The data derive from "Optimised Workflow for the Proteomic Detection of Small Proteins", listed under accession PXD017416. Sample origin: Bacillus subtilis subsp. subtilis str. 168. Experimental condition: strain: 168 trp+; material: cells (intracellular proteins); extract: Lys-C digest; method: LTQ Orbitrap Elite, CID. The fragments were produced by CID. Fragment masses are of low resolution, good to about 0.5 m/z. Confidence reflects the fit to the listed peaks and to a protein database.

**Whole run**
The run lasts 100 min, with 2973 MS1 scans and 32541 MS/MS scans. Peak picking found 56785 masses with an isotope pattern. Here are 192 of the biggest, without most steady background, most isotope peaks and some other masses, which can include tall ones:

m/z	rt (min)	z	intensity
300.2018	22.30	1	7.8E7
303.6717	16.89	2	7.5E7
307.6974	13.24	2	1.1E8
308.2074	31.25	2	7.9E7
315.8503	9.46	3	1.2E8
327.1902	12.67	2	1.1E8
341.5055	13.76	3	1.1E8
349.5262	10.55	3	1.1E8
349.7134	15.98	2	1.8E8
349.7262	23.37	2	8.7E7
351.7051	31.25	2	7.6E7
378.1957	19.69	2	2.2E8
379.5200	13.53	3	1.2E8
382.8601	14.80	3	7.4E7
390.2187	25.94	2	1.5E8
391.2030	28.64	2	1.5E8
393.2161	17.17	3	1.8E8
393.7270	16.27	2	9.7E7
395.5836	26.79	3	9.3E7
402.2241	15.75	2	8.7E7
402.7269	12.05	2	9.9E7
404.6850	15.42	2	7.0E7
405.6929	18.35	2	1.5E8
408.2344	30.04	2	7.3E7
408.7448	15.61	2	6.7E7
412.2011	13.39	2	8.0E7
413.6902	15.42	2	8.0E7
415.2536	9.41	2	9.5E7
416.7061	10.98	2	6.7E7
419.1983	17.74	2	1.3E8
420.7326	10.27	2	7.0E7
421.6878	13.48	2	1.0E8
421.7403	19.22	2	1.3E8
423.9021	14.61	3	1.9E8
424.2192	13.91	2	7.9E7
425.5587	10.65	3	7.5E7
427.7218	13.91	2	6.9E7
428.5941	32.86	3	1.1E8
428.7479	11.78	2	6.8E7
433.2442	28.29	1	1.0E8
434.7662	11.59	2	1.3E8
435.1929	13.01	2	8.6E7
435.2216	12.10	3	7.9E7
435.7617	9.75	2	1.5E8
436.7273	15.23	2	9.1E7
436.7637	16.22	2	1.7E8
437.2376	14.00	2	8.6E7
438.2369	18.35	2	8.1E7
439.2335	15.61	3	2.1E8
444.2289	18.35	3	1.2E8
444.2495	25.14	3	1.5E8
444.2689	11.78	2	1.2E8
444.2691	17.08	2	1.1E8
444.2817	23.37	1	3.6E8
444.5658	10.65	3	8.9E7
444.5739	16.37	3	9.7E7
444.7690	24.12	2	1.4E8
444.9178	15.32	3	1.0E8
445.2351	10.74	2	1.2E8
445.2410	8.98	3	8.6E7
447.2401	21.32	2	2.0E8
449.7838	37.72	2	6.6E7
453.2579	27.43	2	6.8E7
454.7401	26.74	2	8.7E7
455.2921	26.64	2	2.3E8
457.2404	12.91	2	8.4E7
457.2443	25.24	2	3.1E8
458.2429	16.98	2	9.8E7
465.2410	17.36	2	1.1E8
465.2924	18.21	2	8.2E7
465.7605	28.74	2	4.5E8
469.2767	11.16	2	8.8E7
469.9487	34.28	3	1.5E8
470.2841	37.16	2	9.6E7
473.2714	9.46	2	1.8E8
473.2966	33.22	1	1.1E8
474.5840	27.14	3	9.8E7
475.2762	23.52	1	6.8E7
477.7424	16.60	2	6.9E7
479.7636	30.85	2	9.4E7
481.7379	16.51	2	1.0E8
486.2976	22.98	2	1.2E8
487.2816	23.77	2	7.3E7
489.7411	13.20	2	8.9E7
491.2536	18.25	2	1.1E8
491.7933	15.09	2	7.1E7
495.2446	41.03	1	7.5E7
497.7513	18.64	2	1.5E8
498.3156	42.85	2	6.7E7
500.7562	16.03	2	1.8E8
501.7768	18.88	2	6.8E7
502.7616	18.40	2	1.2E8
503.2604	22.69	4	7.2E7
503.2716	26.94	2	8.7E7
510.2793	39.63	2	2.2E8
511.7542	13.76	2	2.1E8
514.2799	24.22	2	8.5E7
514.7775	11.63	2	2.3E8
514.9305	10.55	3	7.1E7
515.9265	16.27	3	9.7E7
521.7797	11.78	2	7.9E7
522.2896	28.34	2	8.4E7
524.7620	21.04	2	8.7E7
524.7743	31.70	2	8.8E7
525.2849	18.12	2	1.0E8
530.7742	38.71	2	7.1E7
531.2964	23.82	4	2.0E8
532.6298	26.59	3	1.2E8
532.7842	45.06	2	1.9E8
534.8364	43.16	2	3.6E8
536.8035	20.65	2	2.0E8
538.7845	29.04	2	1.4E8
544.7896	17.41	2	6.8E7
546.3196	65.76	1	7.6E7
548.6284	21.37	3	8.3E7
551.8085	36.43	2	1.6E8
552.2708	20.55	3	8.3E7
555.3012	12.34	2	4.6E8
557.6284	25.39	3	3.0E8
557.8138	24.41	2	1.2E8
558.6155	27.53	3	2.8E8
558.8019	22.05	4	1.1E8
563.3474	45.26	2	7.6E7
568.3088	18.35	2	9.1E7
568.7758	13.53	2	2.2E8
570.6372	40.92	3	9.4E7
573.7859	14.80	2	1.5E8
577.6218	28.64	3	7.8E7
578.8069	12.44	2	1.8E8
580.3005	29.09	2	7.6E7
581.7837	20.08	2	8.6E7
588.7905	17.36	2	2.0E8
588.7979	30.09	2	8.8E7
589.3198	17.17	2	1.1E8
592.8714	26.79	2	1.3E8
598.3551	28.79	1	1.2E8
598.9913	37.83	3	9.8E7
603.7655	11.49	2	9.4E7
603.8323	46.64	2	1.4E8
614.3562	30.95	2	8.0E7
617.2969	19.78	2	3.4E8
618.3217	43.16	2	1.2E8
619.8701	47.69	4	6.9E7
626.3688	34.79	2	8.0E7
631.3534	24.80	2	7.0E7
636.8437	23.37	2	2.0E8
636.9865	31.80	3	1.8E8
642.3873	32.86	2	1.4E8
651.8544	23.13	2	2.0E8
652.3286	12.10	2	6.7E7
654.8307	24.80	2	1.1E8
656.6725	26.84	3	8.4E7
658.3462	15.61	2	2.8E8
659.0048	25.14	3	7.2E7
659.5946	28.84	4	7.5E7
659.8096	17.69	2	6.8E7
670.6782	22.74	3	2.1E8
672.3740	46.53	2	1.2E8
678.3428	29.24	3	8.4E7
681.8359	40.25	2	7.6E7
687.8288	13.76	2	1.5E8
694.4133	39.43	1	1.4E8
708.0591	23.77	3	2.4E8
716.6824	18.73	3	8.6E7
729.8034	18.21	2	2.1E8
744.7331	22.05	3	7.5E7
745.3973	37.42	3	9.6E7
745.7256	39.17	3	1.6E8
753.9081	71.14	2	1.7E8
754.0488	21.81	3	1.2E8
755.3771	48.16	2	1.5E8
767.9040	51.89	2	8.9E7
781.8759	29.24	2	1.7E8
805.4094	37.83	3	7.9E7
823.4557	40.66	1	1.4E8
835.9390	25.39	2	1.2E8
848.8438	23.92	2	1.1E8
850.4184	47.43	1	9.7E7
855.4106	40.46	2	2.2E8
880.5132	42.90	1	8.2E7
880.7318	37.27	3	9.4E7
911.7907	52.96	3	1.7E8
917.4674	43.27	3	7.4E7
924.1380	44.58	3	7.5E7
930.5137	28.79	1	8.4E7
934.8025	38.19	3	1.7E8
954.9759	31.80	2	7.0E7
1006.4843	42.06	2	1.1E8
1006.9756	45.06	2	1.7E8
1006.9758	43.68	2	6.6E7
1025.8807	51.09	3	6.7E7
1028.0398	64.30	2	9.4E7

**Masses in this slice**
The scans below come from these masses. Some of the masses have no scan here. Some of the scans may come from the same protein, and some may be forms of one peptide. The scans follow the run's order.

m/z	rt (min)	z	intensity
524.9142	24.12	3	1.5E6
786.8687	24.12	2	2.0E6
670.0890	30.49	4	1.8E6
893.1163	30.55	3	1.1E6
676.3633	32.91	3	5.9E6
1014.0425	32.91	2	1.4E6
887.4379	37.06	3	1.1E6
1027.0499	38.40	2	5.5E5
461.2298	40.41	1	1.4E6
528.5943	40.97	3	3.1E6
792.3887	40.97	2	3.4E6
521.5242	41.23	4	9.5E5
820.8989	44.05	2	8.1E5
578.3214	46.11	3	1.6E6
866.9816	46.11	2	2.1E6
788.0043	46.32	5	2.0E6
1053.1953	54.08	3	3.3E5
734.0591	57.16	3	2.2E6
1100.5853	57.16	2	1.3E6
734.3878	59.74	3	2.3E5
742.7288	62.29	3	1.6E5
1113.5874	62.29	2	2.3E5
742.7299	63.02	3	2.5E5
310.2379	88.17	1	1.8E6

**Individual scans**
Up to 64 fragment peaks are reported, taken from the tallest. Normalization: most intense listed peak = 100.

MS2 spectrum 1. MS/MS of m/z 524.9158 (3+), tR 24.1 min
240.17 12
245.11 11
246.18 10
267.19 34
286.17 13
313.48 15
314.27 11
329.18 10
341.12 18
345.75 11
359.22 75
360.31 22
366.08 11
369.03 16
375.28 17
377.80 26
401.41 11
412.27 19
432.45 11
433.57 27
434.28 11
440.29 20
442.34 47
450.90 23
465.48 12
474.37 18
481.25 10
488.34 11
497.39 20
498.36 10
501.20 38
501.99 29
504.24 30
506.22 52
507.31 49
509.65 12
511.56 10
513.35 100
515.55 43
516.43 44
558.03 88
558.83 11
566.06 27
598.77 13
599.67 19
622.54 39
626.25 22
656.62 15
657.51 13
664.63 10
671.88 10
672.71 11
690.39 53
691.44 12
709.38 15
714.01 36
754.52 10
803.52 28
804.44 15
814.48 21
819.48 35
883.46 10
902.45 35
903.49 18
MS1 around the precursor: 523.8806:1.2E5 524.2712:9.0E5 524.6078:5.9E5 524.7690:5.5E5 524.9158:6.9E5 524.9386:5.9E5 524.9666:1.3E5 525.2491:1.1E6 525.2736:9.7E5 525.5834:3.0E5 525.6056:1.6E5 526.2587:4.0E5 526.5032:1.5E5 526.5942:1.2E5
Putative peptide: REPNEQEWEDLK, 99%
From: Bifunctional purine biosynthesis protein PurH (purH, P12048)
Fragment assignments: b2 286.17, y3 375.28, b6^2 377.80, b7^2 442.34, y7^2 474.37, b4 497.39, y4 504.24, b9^2 599.67, b5 626.25, y5 690.39, y5 M+1 691.44, b11^2 714.01, y6 819.48, b7 883.46

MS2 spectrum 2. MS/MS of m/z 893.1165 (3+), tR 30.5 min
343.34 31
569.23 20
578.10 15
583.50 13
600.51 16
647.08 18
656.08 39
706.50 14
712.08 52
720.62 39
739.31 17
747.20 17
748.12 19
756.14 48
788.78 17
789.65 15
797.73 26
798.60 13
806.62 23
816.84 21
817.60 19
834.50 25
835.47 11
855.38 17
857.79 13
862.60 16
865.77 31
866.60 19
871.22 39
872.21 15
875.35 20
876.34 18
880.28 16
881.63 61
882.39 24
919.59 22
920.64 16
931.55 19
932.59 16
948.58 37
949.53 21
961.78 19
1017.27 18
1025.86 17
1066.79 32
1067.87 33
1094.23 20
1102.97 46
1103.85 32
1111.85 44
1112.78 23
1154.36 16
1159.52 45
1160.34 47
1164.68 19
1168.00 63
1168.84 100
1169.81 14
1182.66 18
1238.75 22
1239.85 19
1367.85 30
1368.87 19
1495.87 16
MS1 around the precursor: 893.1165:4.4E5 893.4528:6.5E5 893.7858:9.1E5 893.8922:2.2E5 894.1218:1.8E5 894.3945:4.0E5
Putative peptide: QSLRYGENPHQEATFYQTALPVK, 99%
From: Bifunctional purine biosynthesis protein PurH (purH, P12048)
Fragment assignments: y3 343.34, b11-H2O^2 647.08, b11^2 656.08, b12^2 720.62, b13-H2O^2 747.20, b13^2 756.14, b14^2 806.62, b7 834.50, b7 M+1 835.47, y15^2 865.77, b15-H2O^2 871.22, b15^2 880.28, y8 919.59, y8 M+1 920.64, b8-NH3 931.55, b8 948.58, b8 M+1 949.53, b16^2 961.78, b17^2 1025.86, y9 1066.79, b19^2 1111.85, b10-H2O 1164.68, b20^2 1168.00, b10 1182.66, y11 1238.75, y11 M+1 1239.85, y12 1367.85, y12 M+1 1368.87, y13 1495.87

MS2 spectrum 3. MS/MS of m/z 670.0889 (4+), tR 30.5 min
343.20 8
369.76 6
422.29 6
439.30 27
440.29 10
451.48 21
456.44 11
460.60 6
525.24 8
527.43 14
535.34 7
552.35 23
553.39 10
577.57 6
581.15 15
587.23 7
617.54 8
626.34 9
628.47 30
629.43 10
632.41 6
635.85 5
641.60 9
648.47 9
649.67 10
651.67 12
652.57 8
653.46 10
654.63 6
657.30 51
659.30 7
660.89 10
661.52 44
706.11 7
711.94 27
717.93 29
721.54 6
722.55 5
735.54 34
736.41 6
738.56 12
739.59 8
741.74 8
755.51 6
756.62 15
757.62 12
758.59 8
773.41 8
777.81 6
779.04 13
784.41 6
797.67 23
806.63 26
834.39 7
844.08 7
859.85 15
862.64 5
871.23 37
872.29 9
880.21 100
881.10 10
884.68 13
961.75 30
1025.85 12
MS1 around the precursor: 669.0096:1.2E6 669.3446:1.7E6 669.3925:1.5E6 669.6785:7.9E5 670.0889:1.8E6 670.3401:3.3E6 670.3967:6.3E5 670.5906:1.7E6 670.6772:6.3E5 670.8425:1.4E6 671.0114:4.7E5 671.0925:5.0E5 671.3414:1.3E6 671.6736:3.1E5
The same neutral mass as scan 2, at another charge and at about the same time. The peaks in common include scan 2's b7, b14^2, b15^2, b16^2, b17^2 and y3.
Putative peptide: QSLRYGENPHQEATFYQTALPVK, 99%
From: Bifunctional purine biosynthesis protein PurH (purH, P12048)
Fragment assignments: y3 343.20, y4-NH3 439.30, y4-NH3 M+1 440.29, y4 456.44, y5 527.43, y6 628.47, y6 M+1 629.43, b16^3 641.60, b5 648.47, b18^3 717.93, y7-H2O 738.56, b19^3 741.74, y7 756.62, b14-H2O^2 797.67, b14^2 806.63, b7 834.39, b15-H2O^2 871.23, b15^2 880.21, b16^2 961.75, b17^2 1025.85

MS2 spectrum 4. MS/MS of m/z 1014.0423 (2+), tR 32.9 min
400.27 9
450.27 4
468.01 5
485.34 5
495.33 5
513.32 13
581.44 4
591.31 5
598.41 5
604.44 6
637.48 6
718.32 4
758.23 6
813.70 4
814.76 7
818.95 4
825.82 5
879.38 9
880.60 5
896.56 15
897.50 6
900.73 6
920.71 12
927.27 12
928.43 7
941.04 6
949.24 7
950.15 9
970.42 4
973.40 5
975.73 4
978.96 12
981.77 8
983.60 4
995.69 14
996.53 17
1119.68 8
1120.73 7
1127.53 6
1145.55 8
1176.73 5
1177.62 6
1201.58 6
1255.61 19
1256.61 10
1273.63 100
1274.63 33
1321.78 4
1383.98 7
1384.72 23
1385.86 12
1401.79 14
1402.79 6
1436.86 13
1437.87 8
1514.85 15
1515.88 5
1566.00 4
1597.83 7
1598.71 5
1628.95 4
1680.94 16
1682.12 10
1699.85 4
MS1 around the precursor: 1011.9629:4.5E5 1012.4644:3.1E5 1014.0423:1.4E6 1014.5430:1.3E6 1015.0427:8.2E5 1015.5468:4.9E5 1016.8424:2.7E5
Putative peptide: AGVTAIIQPGGSIRDEDSIK, 99%
From: Bifunctional purine biosynthesis protein PurH (purH, P12048)
Fragment assignments: b5 400.27, a6 485.34, b6-H2O 495.33, b6 513.32, y5 591.31, a7 598.41, y12^2 637.48, y17^2 900.73, y18^2 950.15, y19^2 978.96, y10 1119.68, y10 M+1 1120.73, y11 1176.73, y12-H2O 1255.61, y12-H2O M+1 1256.61, y12 1273.63, y12 M+1 1274.63, b14 1321.78, y13-NH3 1384.72, y13-NH3 M+1 1385.86, y13 1401.79, y13 M+1 1402.79, b15 1436.86, b15 M+1 1437.87, y14 1514.85, y14 M+1 1515.88, b16 1566.00, b17 1680.94, b17 M+1 1682.12

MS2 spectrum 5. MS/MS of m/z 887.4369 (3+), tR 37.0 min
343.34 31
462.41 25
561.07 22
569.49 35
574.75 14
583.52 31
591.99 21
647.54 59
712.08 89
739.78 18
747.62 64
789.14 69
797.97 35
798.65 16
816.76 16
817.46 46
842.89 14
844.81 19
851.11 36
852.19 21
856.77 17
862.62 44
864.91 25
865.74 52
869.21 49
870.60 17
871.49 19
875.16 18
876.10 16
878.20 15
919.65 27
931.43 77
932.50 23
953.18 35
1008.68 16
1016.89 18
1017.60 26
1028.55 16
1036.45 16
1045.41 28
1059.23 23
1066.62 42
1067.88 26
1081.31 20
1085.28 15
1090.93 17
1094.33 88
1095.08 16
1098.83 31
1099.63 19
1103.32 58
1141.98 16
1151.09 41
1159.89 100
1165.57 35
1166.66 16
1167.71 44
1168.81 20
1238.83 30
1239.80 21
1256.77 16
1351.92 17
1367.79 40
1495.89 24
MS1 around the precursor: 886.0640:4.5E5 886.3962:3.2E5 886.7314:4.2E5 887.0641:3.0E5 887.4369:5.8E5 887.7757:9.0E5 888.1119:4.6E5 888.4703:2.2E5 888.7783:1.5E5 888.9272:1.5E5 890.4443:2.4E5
Relative to scan 3, the neutral mass is about 17.04 Da lighter. The peaks in common include that scan's y3. Moved by the same mass, divided by the ion's charge: that scan's b7 to 817.46, b14^2 to 797.97, b15^2 to 871.49, b16^2 to 953.18, b17^2 to 1016.89.
Putative peptide: (-17.03)-QSLRYGENPHQEATFYQTALPVK, 90%
From: Bifunctional purine biosynthesis protein PurH (purH, P12048)
Fragment assignments: y3 343.34, b10^2 583.52, b11^2 647.54, b12^2 712.08, b13^2 747.62, b14-H2O^2 789.14, b14^2 797.97, b7 817.46, b15-H2O^2 862.62, y15^2 865.74, b15^2 871.49, y8 919.65, b8 931.43, b8 M+1 932.50, b16^2 953.18, b17^2 1016.89, b9 1028.55, y9 1066.62, b18^2 1067.88, b19^2 1103.32, b20^2 1159.89, b10 1165.57, b10 M+1 1166.66, y10 1167.71, y10 M+1 1168.81, y11 1238.83, y11 M+1 1239.80, y12 1367.79, y13 1495.89

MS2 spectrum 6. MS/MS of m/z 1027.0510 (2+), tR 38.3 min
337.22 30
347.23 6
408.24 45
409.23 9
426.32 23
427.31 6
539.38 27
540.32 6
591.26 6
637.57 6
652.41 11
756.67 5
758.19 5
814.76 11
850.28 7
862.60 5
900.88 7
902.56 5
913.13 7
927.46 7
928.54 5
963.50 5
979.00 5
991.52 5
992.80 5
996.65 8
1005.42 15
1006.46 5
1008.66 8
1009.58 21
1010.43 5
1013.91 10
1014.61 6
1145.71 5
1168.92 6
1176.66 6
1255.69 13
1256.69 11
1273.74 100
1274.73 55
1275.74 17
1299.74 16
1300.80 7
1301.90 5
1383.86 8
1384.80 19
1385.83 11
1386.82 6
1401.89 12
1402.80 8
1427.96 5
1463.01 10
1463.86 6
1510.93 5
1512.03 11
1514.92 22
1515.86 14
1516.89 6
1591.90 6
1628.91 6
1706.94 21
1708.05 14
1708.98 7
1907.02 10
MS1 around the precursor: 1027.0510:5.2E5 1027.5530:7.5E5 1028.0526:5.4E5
Against scan 4, this peptide measures about 26.02 Da heavier. The peaks in common include that scan's y5, y11, y12, y12^2, y13 and y14. Shifted by that mass: scan 4's b5 to 426.32, b6 to 539.38, b15 to 1463.01, b16 to 1591.90, b17 to 1706.94.
Putative peptide: (+26.02)-AGVTAIIQPGGSIRDEDSIK, 90%
From: Bifunctional purine biosynthesis protein PurH (purH, P12048)
Fragment assignments: b4-H2O 337.22, y3 347.23, b5-H2O 408.24, b5-H2O M+1 409.23, b5 426.32, b5 M+1 427.31, b6 539.38, b6 M+1 540.32, y5 591.26, y12^2 637.57, b7 652.41, y14^2 758.19, y15^2 814.76, y16^2 850.28, y7 862.60, b11 991.52, y11 1176.66, y12-H2O 1255.69, y12 1273.74, y12 M+1 1274.73, y13-H2O 1383.86, y13-NH3 1384.80, y13-NH3 M+1 1385.83, y13 1401.89, y13 M+1 1402.80, b15 1463.01, b15 M+1 1463.86, y14 1514.92, y14 M+1 1515.86, b16 1591.90, b17 1706.94, b17 M+1 1708.05, b19 1907.02

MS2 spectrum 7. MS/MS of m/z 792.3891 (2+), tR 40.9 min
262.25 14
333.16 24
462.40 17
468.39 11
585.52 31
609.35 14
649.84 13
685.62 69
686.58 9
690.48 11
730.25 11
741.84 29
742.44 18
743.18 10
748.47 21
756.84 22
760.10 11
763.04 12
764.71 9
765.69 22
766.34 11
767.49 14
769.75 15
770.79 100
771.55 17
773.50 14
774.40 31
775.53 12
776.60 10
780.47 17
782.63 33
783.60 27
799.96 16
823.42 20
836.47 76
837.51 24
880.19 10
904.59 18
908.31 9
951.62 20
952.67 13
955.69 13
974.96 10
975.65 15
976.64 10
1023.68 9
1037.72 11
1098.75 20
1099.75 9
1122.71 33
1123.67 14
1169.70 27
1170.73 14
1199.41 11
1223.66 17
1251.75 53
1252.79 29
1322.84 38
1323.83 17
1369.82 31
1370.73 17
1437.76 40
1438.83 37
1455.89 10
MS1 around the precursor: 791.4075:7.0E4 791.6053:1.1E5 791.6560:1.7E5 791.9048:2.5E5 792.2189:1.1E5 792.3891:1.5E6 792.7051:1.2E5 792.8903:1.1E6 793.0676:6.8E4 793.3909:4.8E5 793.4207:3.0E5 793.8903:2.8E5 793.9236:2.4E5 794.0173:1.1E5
Putative peptide: TIAEAFDRAFEADK, 99%
From: Bifunctional purine biosynthesis protein PurH (purH, P12048)
Fragment assignments: y2 262.25, y3 333.16, y4 462.40, b5-H2O 468.39, y10^2 585.52, y5 609.35, y11^2 649.84, y12^2 685.62, b7 748.47, y7 836.47, y7 M+1 837.51, b8 904.59, y8 951.62, y8 M+1 952.67, b9 975.65, b9 M+1 976.64, y9 1098.75, y9 M+1 1099.75, b10 1122.71, b10 M+1 1123.67, y10 1169.70, y10 M+1 1170.73, b11 1251.75, b11 M+1 1252.79, b12 1322.84, b12 M+1 1323.83, y12 1369.82, y12 M+1 1370.73, b13 1437.76, b13 M+1 1438.83

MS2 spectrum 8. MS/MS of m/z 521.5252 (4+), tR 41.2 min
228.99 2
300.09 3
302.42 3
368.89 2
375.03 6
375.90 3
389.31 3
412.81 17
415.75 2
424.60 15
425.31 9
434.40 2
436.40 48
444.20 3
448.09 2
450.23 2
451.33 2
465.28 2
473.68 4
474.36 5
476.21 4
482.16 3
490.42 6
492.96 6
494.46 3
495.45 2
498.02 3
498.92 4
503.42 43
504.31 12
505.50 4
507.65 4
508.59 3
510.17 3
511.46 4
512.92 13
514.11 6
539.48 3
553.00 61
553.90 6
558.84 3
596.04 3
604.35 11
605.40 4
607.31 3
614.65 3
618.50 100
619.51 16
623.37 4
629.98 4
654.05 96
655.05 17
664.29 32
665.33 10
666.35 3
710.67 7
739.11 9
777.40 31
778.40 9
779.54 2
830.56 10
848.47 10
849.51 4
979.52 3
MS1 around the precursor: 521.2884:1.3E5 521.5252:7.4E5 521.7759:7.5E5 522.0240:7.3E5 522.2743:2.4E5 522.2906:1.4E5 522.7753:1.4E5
Putative peptide: KADEYGIAMVFTGIRHFK, 90%
From: Bifunctional purine biosynthesis protein PurH (purH, P12048)
Fragment assignments: y10^3 412.81, b8^2 424.60, y11^3 436.40, b4 444.20, b9^2 490.42, y8^2 503.42, y9^2 553.00, b11-H2O^2 604.35, b5 607.31, y10^2 618.50, y11^2 654.05, b6 664.29, b6 M+1 665.33, y12^2 710.67, y13^2 739.11, b7 777.40, b7 M+1 778.40, b8-H2O 830.56, b8 848.47, b8 M+1 849.51, b9 979.52

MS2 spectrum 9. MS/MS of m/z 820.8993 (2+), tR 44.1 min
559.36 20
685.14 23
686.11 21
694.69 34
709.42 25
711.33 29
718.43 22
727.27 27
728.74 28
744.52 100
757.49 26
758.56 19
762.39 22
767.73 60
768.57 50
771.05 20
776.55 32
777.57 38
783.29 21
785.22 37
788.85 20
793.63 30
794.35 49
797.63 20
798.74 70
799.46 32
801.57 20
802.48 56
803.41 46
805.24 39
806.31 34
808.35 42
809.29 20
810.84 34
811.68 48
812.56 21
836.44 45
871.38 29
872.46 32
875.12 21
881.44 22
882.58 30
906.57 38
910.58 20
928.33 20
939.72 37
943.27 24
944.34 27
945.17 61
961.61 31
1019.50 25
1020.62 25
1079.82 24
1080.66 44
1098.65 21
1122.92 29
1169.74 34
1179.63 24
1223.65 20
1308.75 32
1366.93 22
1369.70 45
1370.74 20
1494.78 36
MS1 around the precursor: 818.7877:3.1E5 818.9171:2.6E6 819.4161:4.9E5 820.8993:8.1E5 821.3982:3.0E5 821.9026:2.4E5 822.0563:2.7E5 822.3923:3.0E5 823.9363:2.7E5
Compared with scan 7, the neutral mass is about 57.02 Da heavier. Shared peaks include that scan's y7, y9, y10 and y12. Shifted by that mass: scan 7's b8 to 961.61, b10 to 1179.63, b11 to 1308.75, b13 to 1494.78.
Putative peptide: (+57.02)-TIAEAFDRAFEADK, 55%; something else, 45%
From: Bifunctional purine biosynthesis protein PurH (purH, P12048), if the peptide is right
Fragment assignments: prec-H2O^2 811.68, y7 836.44, b8 961.61, y9 1098.65, y10 1169.74, b10 1179.63, b11 1308.75, y12 1369.70, y12 M+1 1370.74, b13 1494.78

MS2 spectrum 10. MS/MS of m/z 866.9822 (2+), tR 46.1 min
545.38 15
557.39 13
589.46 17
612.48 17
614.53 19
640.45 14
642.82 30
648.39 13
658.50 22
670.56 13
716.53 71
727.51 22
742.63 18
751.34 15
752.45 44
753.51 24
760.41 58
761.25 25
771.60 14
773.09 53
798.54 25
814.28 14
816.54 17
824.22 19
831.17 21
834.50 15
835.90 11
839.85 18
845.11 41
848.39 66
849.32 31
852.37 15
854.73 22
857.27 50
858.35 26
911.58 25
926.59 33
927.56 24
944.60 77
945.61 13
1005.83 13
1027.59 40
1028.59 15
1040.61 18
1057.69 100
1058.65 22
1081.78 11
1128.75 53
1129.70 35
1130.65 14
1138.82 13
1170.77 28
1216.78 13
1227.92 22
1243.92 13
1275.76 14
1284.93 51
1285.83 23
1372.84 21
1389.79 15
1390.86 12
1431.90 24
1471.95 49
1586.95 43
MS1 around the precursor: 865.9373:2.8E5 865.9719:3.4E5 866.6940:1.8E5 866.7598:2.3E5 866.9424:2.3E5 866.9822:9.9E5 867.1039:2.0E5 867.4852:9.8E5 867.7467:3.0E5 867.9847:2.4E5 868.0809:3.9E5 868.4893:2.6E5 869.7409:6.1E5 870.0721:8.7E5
Putative peptide: TSIFGGIIALNREVDK, 99%
From: Bifunctional purine biosynthesis protein PurH (purH, P12048)
Fragment assignments: b6-H2O 545.38, y11^2 614.53, a7 648.39, b7-H2O 658.50, y13^2 716.53, y6 760.41, y6 M+1 761.25, b8-H2O 771.60, y14^2 773.09, y15^2 816.54, y8 944.60, y8 M+1 945.61, y9-NH3 1040.61, y9 1057.69, y9 M+1 1058.65, y10 1170.77, y11 1227.92, b12 1243.92, y12 1284.93, y12 M+1 1285.83, b13 1372.84, y13 1431.90, b14 1471.95, b15 1586.95

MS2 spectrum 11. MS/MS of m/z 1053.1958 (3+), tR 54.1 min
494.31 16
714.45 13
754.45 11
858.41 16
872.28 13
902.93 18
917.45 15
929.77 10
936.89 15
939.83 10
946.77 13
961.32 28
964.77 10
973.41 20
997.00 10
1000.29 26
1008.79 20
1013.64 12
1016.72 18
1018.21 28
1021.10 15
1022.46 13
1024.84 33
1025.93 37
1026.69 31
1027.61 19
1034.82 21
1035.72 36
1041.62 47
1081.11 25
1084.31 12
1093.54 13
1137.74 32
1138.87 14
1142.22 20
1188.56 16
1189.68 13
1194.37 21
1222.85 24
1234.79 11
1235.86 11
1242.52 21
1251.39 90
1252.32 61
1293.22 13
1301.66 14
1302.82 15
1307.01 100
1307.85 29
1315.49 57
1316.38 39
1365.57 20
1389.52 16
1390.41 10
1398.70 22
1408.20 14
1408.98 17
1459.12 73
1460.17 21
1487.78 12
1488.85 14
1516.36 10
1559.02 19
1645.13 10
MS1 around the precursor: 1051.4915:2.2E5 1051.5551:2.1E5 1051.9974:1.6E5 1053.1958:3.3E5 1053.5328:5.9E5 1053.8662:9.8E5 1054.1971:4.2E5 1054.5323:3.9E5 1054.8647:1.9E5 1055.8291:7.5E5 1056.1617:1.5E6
Putative peptide: QLTSVQGGLLIQDLDM(+15.99)HGFDDAEISIPTK, 99%
From: Bifunctional purine biosynthesis protein PurH (purH, P12048)
Fragment assignments: b7 714.45, b8-NH3 754.45, y8 858.41, y16^2 902.93, y9 973.41, y18^2 1024.84, b19^2 1035.72, y19^2 1081.11, y20^2 1137.74, y21^2 1194.37, y22^2 1222.85, y23^2 1251.39, b24^2 1307.01, y24^2 1315.49, y26^2 1408.20, y27^2 1459.12

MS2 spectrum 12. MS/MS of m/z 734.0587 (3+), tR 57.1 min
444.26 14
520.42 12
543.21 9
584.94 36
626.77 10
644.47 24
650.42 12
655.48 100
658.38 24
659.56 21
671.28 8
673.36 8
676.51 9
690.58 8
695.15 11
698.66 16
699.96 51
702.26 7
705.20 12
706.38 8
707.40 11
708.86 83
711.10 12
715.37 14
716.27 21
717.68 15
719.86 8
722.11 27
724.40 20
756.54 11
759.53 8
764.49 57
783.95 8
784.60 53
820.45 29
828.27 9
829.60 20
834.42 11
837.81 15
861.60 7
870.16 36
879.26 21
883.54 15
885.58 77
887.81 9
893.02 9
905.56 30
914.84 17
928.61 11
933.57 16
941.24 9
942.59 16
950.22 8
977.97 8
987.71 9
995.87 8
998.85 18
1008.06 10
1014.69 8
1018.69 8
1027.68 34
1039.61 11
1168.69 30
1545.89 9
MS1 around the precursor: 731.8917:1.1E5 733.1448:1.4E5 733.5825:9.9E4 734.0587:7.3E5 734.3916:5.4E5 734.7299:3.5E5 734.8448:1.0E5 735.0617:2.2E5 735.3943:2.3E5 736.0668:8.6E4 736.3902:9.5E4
Putative peptide: DADAAVQIVREFTEPAAVAVK, 99%
From: Bifunctional purine biosynthesis protein PurH (purH, P12048)
Fragment assignments: b5 444.26, b10^2 520.42, b6 543.21, b11^2 584.94, y7 655.48, b12^2 658.38, b7 671.28, b13-H2O^2 or y13-H2O^2 699.96, b13^2 or y13^2 708.86, y14-H2O^2 or a8 756.54, b14-H2O^2 764.49, y8 784.60, y15^2 829.60, y16-H2O^2 870.16, y16^2 879.26, b9 883.54, y9 885.58, b17^2 893.02, y17-H2O^2 905.56, y17^2 914.84, b18-H2O^2 933.57, y18-H2O^2 941.24, b18^2 942.59, y18^2 950.22, b19^2 977.97, y10-H2O 1014.69, b20-H2O^2 1018.69, b20^2 1027.68, b10 1039.61, b11 1168.69, b14 1545.89

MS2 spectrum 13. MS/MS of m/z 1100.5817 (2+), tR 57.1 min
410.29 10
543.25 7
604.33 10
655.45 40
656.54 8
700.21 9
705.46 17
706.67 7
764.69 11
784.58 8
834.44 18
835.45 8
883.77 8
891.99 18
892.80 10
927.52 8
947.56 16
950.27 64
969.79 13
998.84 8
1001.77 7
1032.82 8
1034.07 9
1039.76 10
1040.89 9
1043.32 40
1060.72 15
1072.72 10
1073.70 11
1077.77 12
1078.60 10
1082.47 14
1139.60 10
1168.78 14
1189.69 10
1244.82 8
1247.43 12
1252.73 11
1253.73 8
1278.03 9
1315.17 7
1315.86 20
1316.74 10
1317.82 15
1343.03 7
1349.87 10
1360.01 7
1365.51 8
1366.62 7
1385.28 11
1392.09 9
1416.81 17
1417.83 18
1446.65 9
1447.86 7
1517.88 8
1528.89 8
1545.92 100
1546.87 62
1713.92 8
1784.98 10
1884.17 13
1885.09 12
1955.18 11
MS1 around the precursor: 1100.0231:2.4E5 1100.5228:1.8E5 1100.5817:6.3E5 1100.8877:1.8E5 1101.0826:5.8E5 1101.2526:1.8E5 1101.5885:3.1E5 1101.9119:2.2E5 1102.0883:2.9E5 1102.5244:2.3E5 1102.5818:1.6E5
The same neutral mass as scan 12, in a different charge state and at about the same time. Shared peaks include that scan's b6, b10, b11, b14, y7 and y18^2.
Putative peptide: DADAAVQIVREFTEPAAVAVK, 99%
From: Bifunctional purine biosynthesis protein PurH (purH, P12048)
Fragment assignments: b6 543.25, y7 655.45, y7 M+1 656.54, y13-H2O^2 or b13-H2O^2 700.21, y18^2 950.27, y19-H2O^2 998.84, y10 1032.82, b10 1039.76, y20^2 1043.32, b11 1168.78, b12 1315.86, b12 M+1 1316.74, y12 1317.82, b13 1416.81, b13 M+1 1417.83, a14 1517.88, b14-NH3 1528.89, b14 1545.92, b14 M+1 1546.87, b16 1713.92, b17 1784.98, b18 1884.17, b18 M+1 1885.09, b19 1955.18

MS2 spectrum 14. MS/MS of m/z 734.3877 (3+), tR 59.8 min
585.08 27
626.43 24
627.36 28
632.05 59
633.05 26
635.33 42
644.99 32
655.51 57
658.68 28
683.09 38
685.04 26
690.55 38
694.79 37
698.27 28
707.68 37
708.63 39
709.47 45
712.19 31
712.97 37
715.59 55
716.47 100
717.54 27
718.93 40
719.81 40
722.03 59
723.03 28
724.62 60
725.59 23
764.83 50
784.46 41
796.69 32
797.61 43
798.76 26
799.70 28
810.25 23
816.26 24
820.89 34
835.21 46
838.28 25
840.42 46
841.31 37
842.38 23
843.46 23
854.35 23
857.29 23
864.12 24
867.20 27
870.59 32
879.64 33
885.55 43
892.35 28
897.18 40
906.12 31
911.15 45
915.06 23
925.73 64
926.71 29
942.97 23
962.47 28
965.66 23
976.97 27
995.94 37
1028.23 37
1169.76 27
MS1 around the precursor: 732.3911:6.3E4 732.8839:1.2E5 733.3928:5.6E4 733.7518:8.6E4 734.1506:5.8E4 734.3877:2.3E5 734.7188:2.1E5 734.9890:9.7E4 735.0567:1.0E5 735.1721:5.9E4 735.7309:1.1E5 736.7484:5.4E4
Putative peptide: DADAAVQ(+0.98)IVREFTEPAAVAVK, 35%; something else, 65%
From: Bifunctional purine biosynthesis protein PurH (purH, P12048), if the peptide is right
Fragment assignments: y7 655.51, y8 784.46, y16^2 879.64, y9 885.55, y17^2 915.06, b18^2 942.97, b20^2 1028.23, b11 1169.76

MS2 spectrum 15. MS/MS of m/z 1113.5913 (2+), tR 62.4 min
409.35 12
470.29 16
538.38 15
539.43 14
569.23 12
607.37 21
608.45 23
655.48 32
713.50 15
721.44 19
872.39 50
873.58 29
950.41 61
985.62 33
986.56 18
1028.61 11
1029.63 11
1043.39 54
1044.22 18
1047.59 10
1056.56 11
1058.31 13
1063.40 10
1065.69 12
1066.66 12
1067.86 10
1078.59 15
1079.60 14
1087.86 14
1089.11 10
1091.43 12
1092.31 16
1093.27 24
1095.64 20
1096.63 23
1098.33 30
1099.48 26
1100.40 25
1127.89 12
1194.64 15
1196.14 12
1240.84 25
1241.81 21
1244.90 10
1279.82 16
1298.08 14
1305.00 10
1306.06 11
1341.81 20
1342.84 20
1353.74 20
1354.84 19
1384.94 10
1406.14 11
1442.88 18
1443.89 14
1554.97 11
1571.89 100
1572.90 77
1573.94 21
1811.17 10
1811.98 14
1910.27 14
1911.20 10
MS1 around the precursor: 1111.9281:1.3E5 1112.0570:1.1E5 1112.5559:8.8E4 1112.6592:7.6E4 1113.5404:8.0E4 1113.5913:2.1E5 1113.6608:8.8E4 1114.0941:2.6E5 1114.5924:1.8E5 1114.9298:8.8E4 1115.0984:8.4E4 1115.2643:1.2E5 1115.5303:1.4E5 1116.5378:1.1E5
Against scan 12, this peptide measures about 26.01 Da heavier. Shared peaks include scan 12's y7 and y18^2. Moved by the same mass: that scan's b5 to 470.29, b6 to 569.23, b10 to 1065.69, b11 to 1194.64, b14 to 1571.89.
Putative peptide: (+26.02)-DADAAVQIVREFTEPAAVAVK, 85%; something else, 15%
From: Bifunctional purine biosynthesis protein PurH (purH, P12048)
Fragment assignments: b5 470.29, b6 569.23, y7 655.48, y18^2 950.41, y20^2 1043.39, b10-H2O 1047.59, b10 1065.69, b11 1194.64, b12 1341.81, b12 M+1 1342.84, b13 1442.88, b13 M+1 1443.89, b14-NH3 1554.97, b14 1571.89, b14 M+1 1572.90, b17 or y17-NH3 1811.17

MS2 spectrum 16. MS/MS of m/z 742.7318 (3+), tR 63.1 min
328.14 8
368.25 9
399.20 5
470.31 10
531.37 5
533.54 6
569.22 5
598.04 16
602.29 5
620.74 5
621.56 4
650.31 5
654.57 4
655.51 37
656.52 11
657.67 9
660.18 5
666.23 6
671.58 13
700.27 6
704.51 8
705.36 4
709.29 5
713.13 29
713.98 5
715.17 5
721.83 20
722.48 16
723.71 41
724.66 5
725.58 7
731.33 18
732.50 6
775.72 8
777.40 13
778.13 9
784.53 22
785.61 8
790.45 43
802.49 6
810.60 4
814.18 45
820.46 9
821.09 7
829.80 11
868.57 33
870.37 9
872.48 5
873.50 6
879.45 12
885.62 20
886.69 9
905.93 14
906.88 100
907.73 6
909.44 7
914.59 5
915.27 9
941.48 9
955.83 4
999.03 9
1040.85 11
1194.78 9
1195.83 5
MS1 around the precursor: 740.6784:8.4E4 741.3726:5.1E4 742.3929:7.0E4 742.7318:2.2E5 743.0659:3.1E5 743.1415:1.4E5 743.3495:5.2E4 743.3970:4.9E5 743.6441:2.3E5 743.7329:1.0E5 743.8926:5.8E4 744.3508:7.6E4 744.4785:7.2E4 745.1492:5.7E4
The same neutral mass as scan 15, in a different charge state. Shared peaks include that scan's b5, b6, b11 and y7.
Putative peptide: (+26.02)-DADAAVQIVREFTEPAAVAVK, 75%; something else, 25%
From: Bifunctional purine biosynthesis protein PurH (purH, P12048), if the peptide is right
Fragment assignments: b3 328.14, b4 399.20, b5 470.31, b10^2 533.54, b6 569.22, b11^2 598.04, y7 655.51, y7 M+1 656.52, b12^2 671.58, b13-H2O^2 713.13, b13^2 721.83, b14-H2O^2 777.40, y8 784.53, y8 M+1 785.61, b8 810.60, y15^2 829.80, y9-NH3 868.57, b16^2 or y16-H2O^2 870.37, y16^2 879.45, y9 885.62, y9 M+1 886.69, b9 909.44, y17^2 914.59, b18^2 955.83, b20^2 1040.85, b11 1194.78, b11 M+1 1195.83

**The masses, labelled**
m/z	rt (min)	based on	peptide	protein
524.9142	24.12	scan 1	REPNEQEWEDLK	purH
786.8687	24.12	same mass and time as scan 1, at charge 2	REPNEQEWEDLK	purH
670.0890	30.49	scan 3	QSLRYGENPHQEATFYQTALPVK	purH
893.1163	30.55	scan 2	QSLRYGENPHQEATFYQTALPVK	purH
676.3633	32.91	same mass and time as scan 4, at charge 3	AGVTAIIQPGGSIRDEDSIK	purH
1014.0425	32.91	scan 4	AGVTAIIQPGGSIRDEDSIK	purH
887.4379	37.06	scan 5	(-17.03)-QSLRYGENPHQEATFYQTALPVK	purH
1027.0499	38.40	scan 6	(+26.02)-AGVTAIIQPGGSIRDEDSIK	purH
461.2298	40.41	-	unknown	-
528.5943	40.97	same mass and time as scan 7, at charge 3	TIAEAFDRAFEADK	purH
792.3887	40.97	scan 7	TIAEAFDRAFEADK	purH
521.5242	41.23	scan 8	KADEYGIAMVFTGIRHFK	purH
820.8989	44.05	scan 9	(+57.02)-TIAEAFDRAFEADK (uncertain)	purH, if the peptide is right
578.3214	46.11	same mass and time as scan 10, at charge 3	TSIFGGIIALNREVDK	purH
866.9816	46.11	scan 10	TSIFGGIIALNREVDK	purH
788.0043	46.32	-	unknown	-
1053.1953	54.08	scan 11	QLTSVQGGLLIQDLDM(+15.99)HGFDDAEISIPTK	purH
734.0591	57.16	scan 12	DADAAVQIVREFTEPAAVAVK	purH
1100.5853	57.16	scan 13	DADAAVQIVREFTEPAAVAVK	purH
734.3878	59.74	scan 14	DADAAVQ(+0.98)IVREFTEPAAVAVK (only a guess)	purH, if the peptide is right
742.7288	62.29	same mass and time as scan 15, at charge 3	(+26.02)-DADAAVQIVREFTEPAAVAVK	purH
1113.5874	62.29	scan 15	(+26.02)-DADAAVQIVREFTEPAAVAVK	purH
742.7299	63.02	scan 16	(+26.02)-DADAAVQIVREFTEPAAVAVK (uncertain)	purH, if the peptide is right
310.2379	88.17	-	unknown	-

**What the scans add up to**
- Scans 1, 2, 3, 4, 5, 6, 7, 8, 10, 11, 12, 13 and 15: 8 peptides of Bifunctional purine biosynthesis protein PurH (purH, P12048). These scans cover residues 211-233, 254-274, 286-315, 364-404 and 474-511 of its 512 residues. Scans 9, 14 and 16 may belong here too.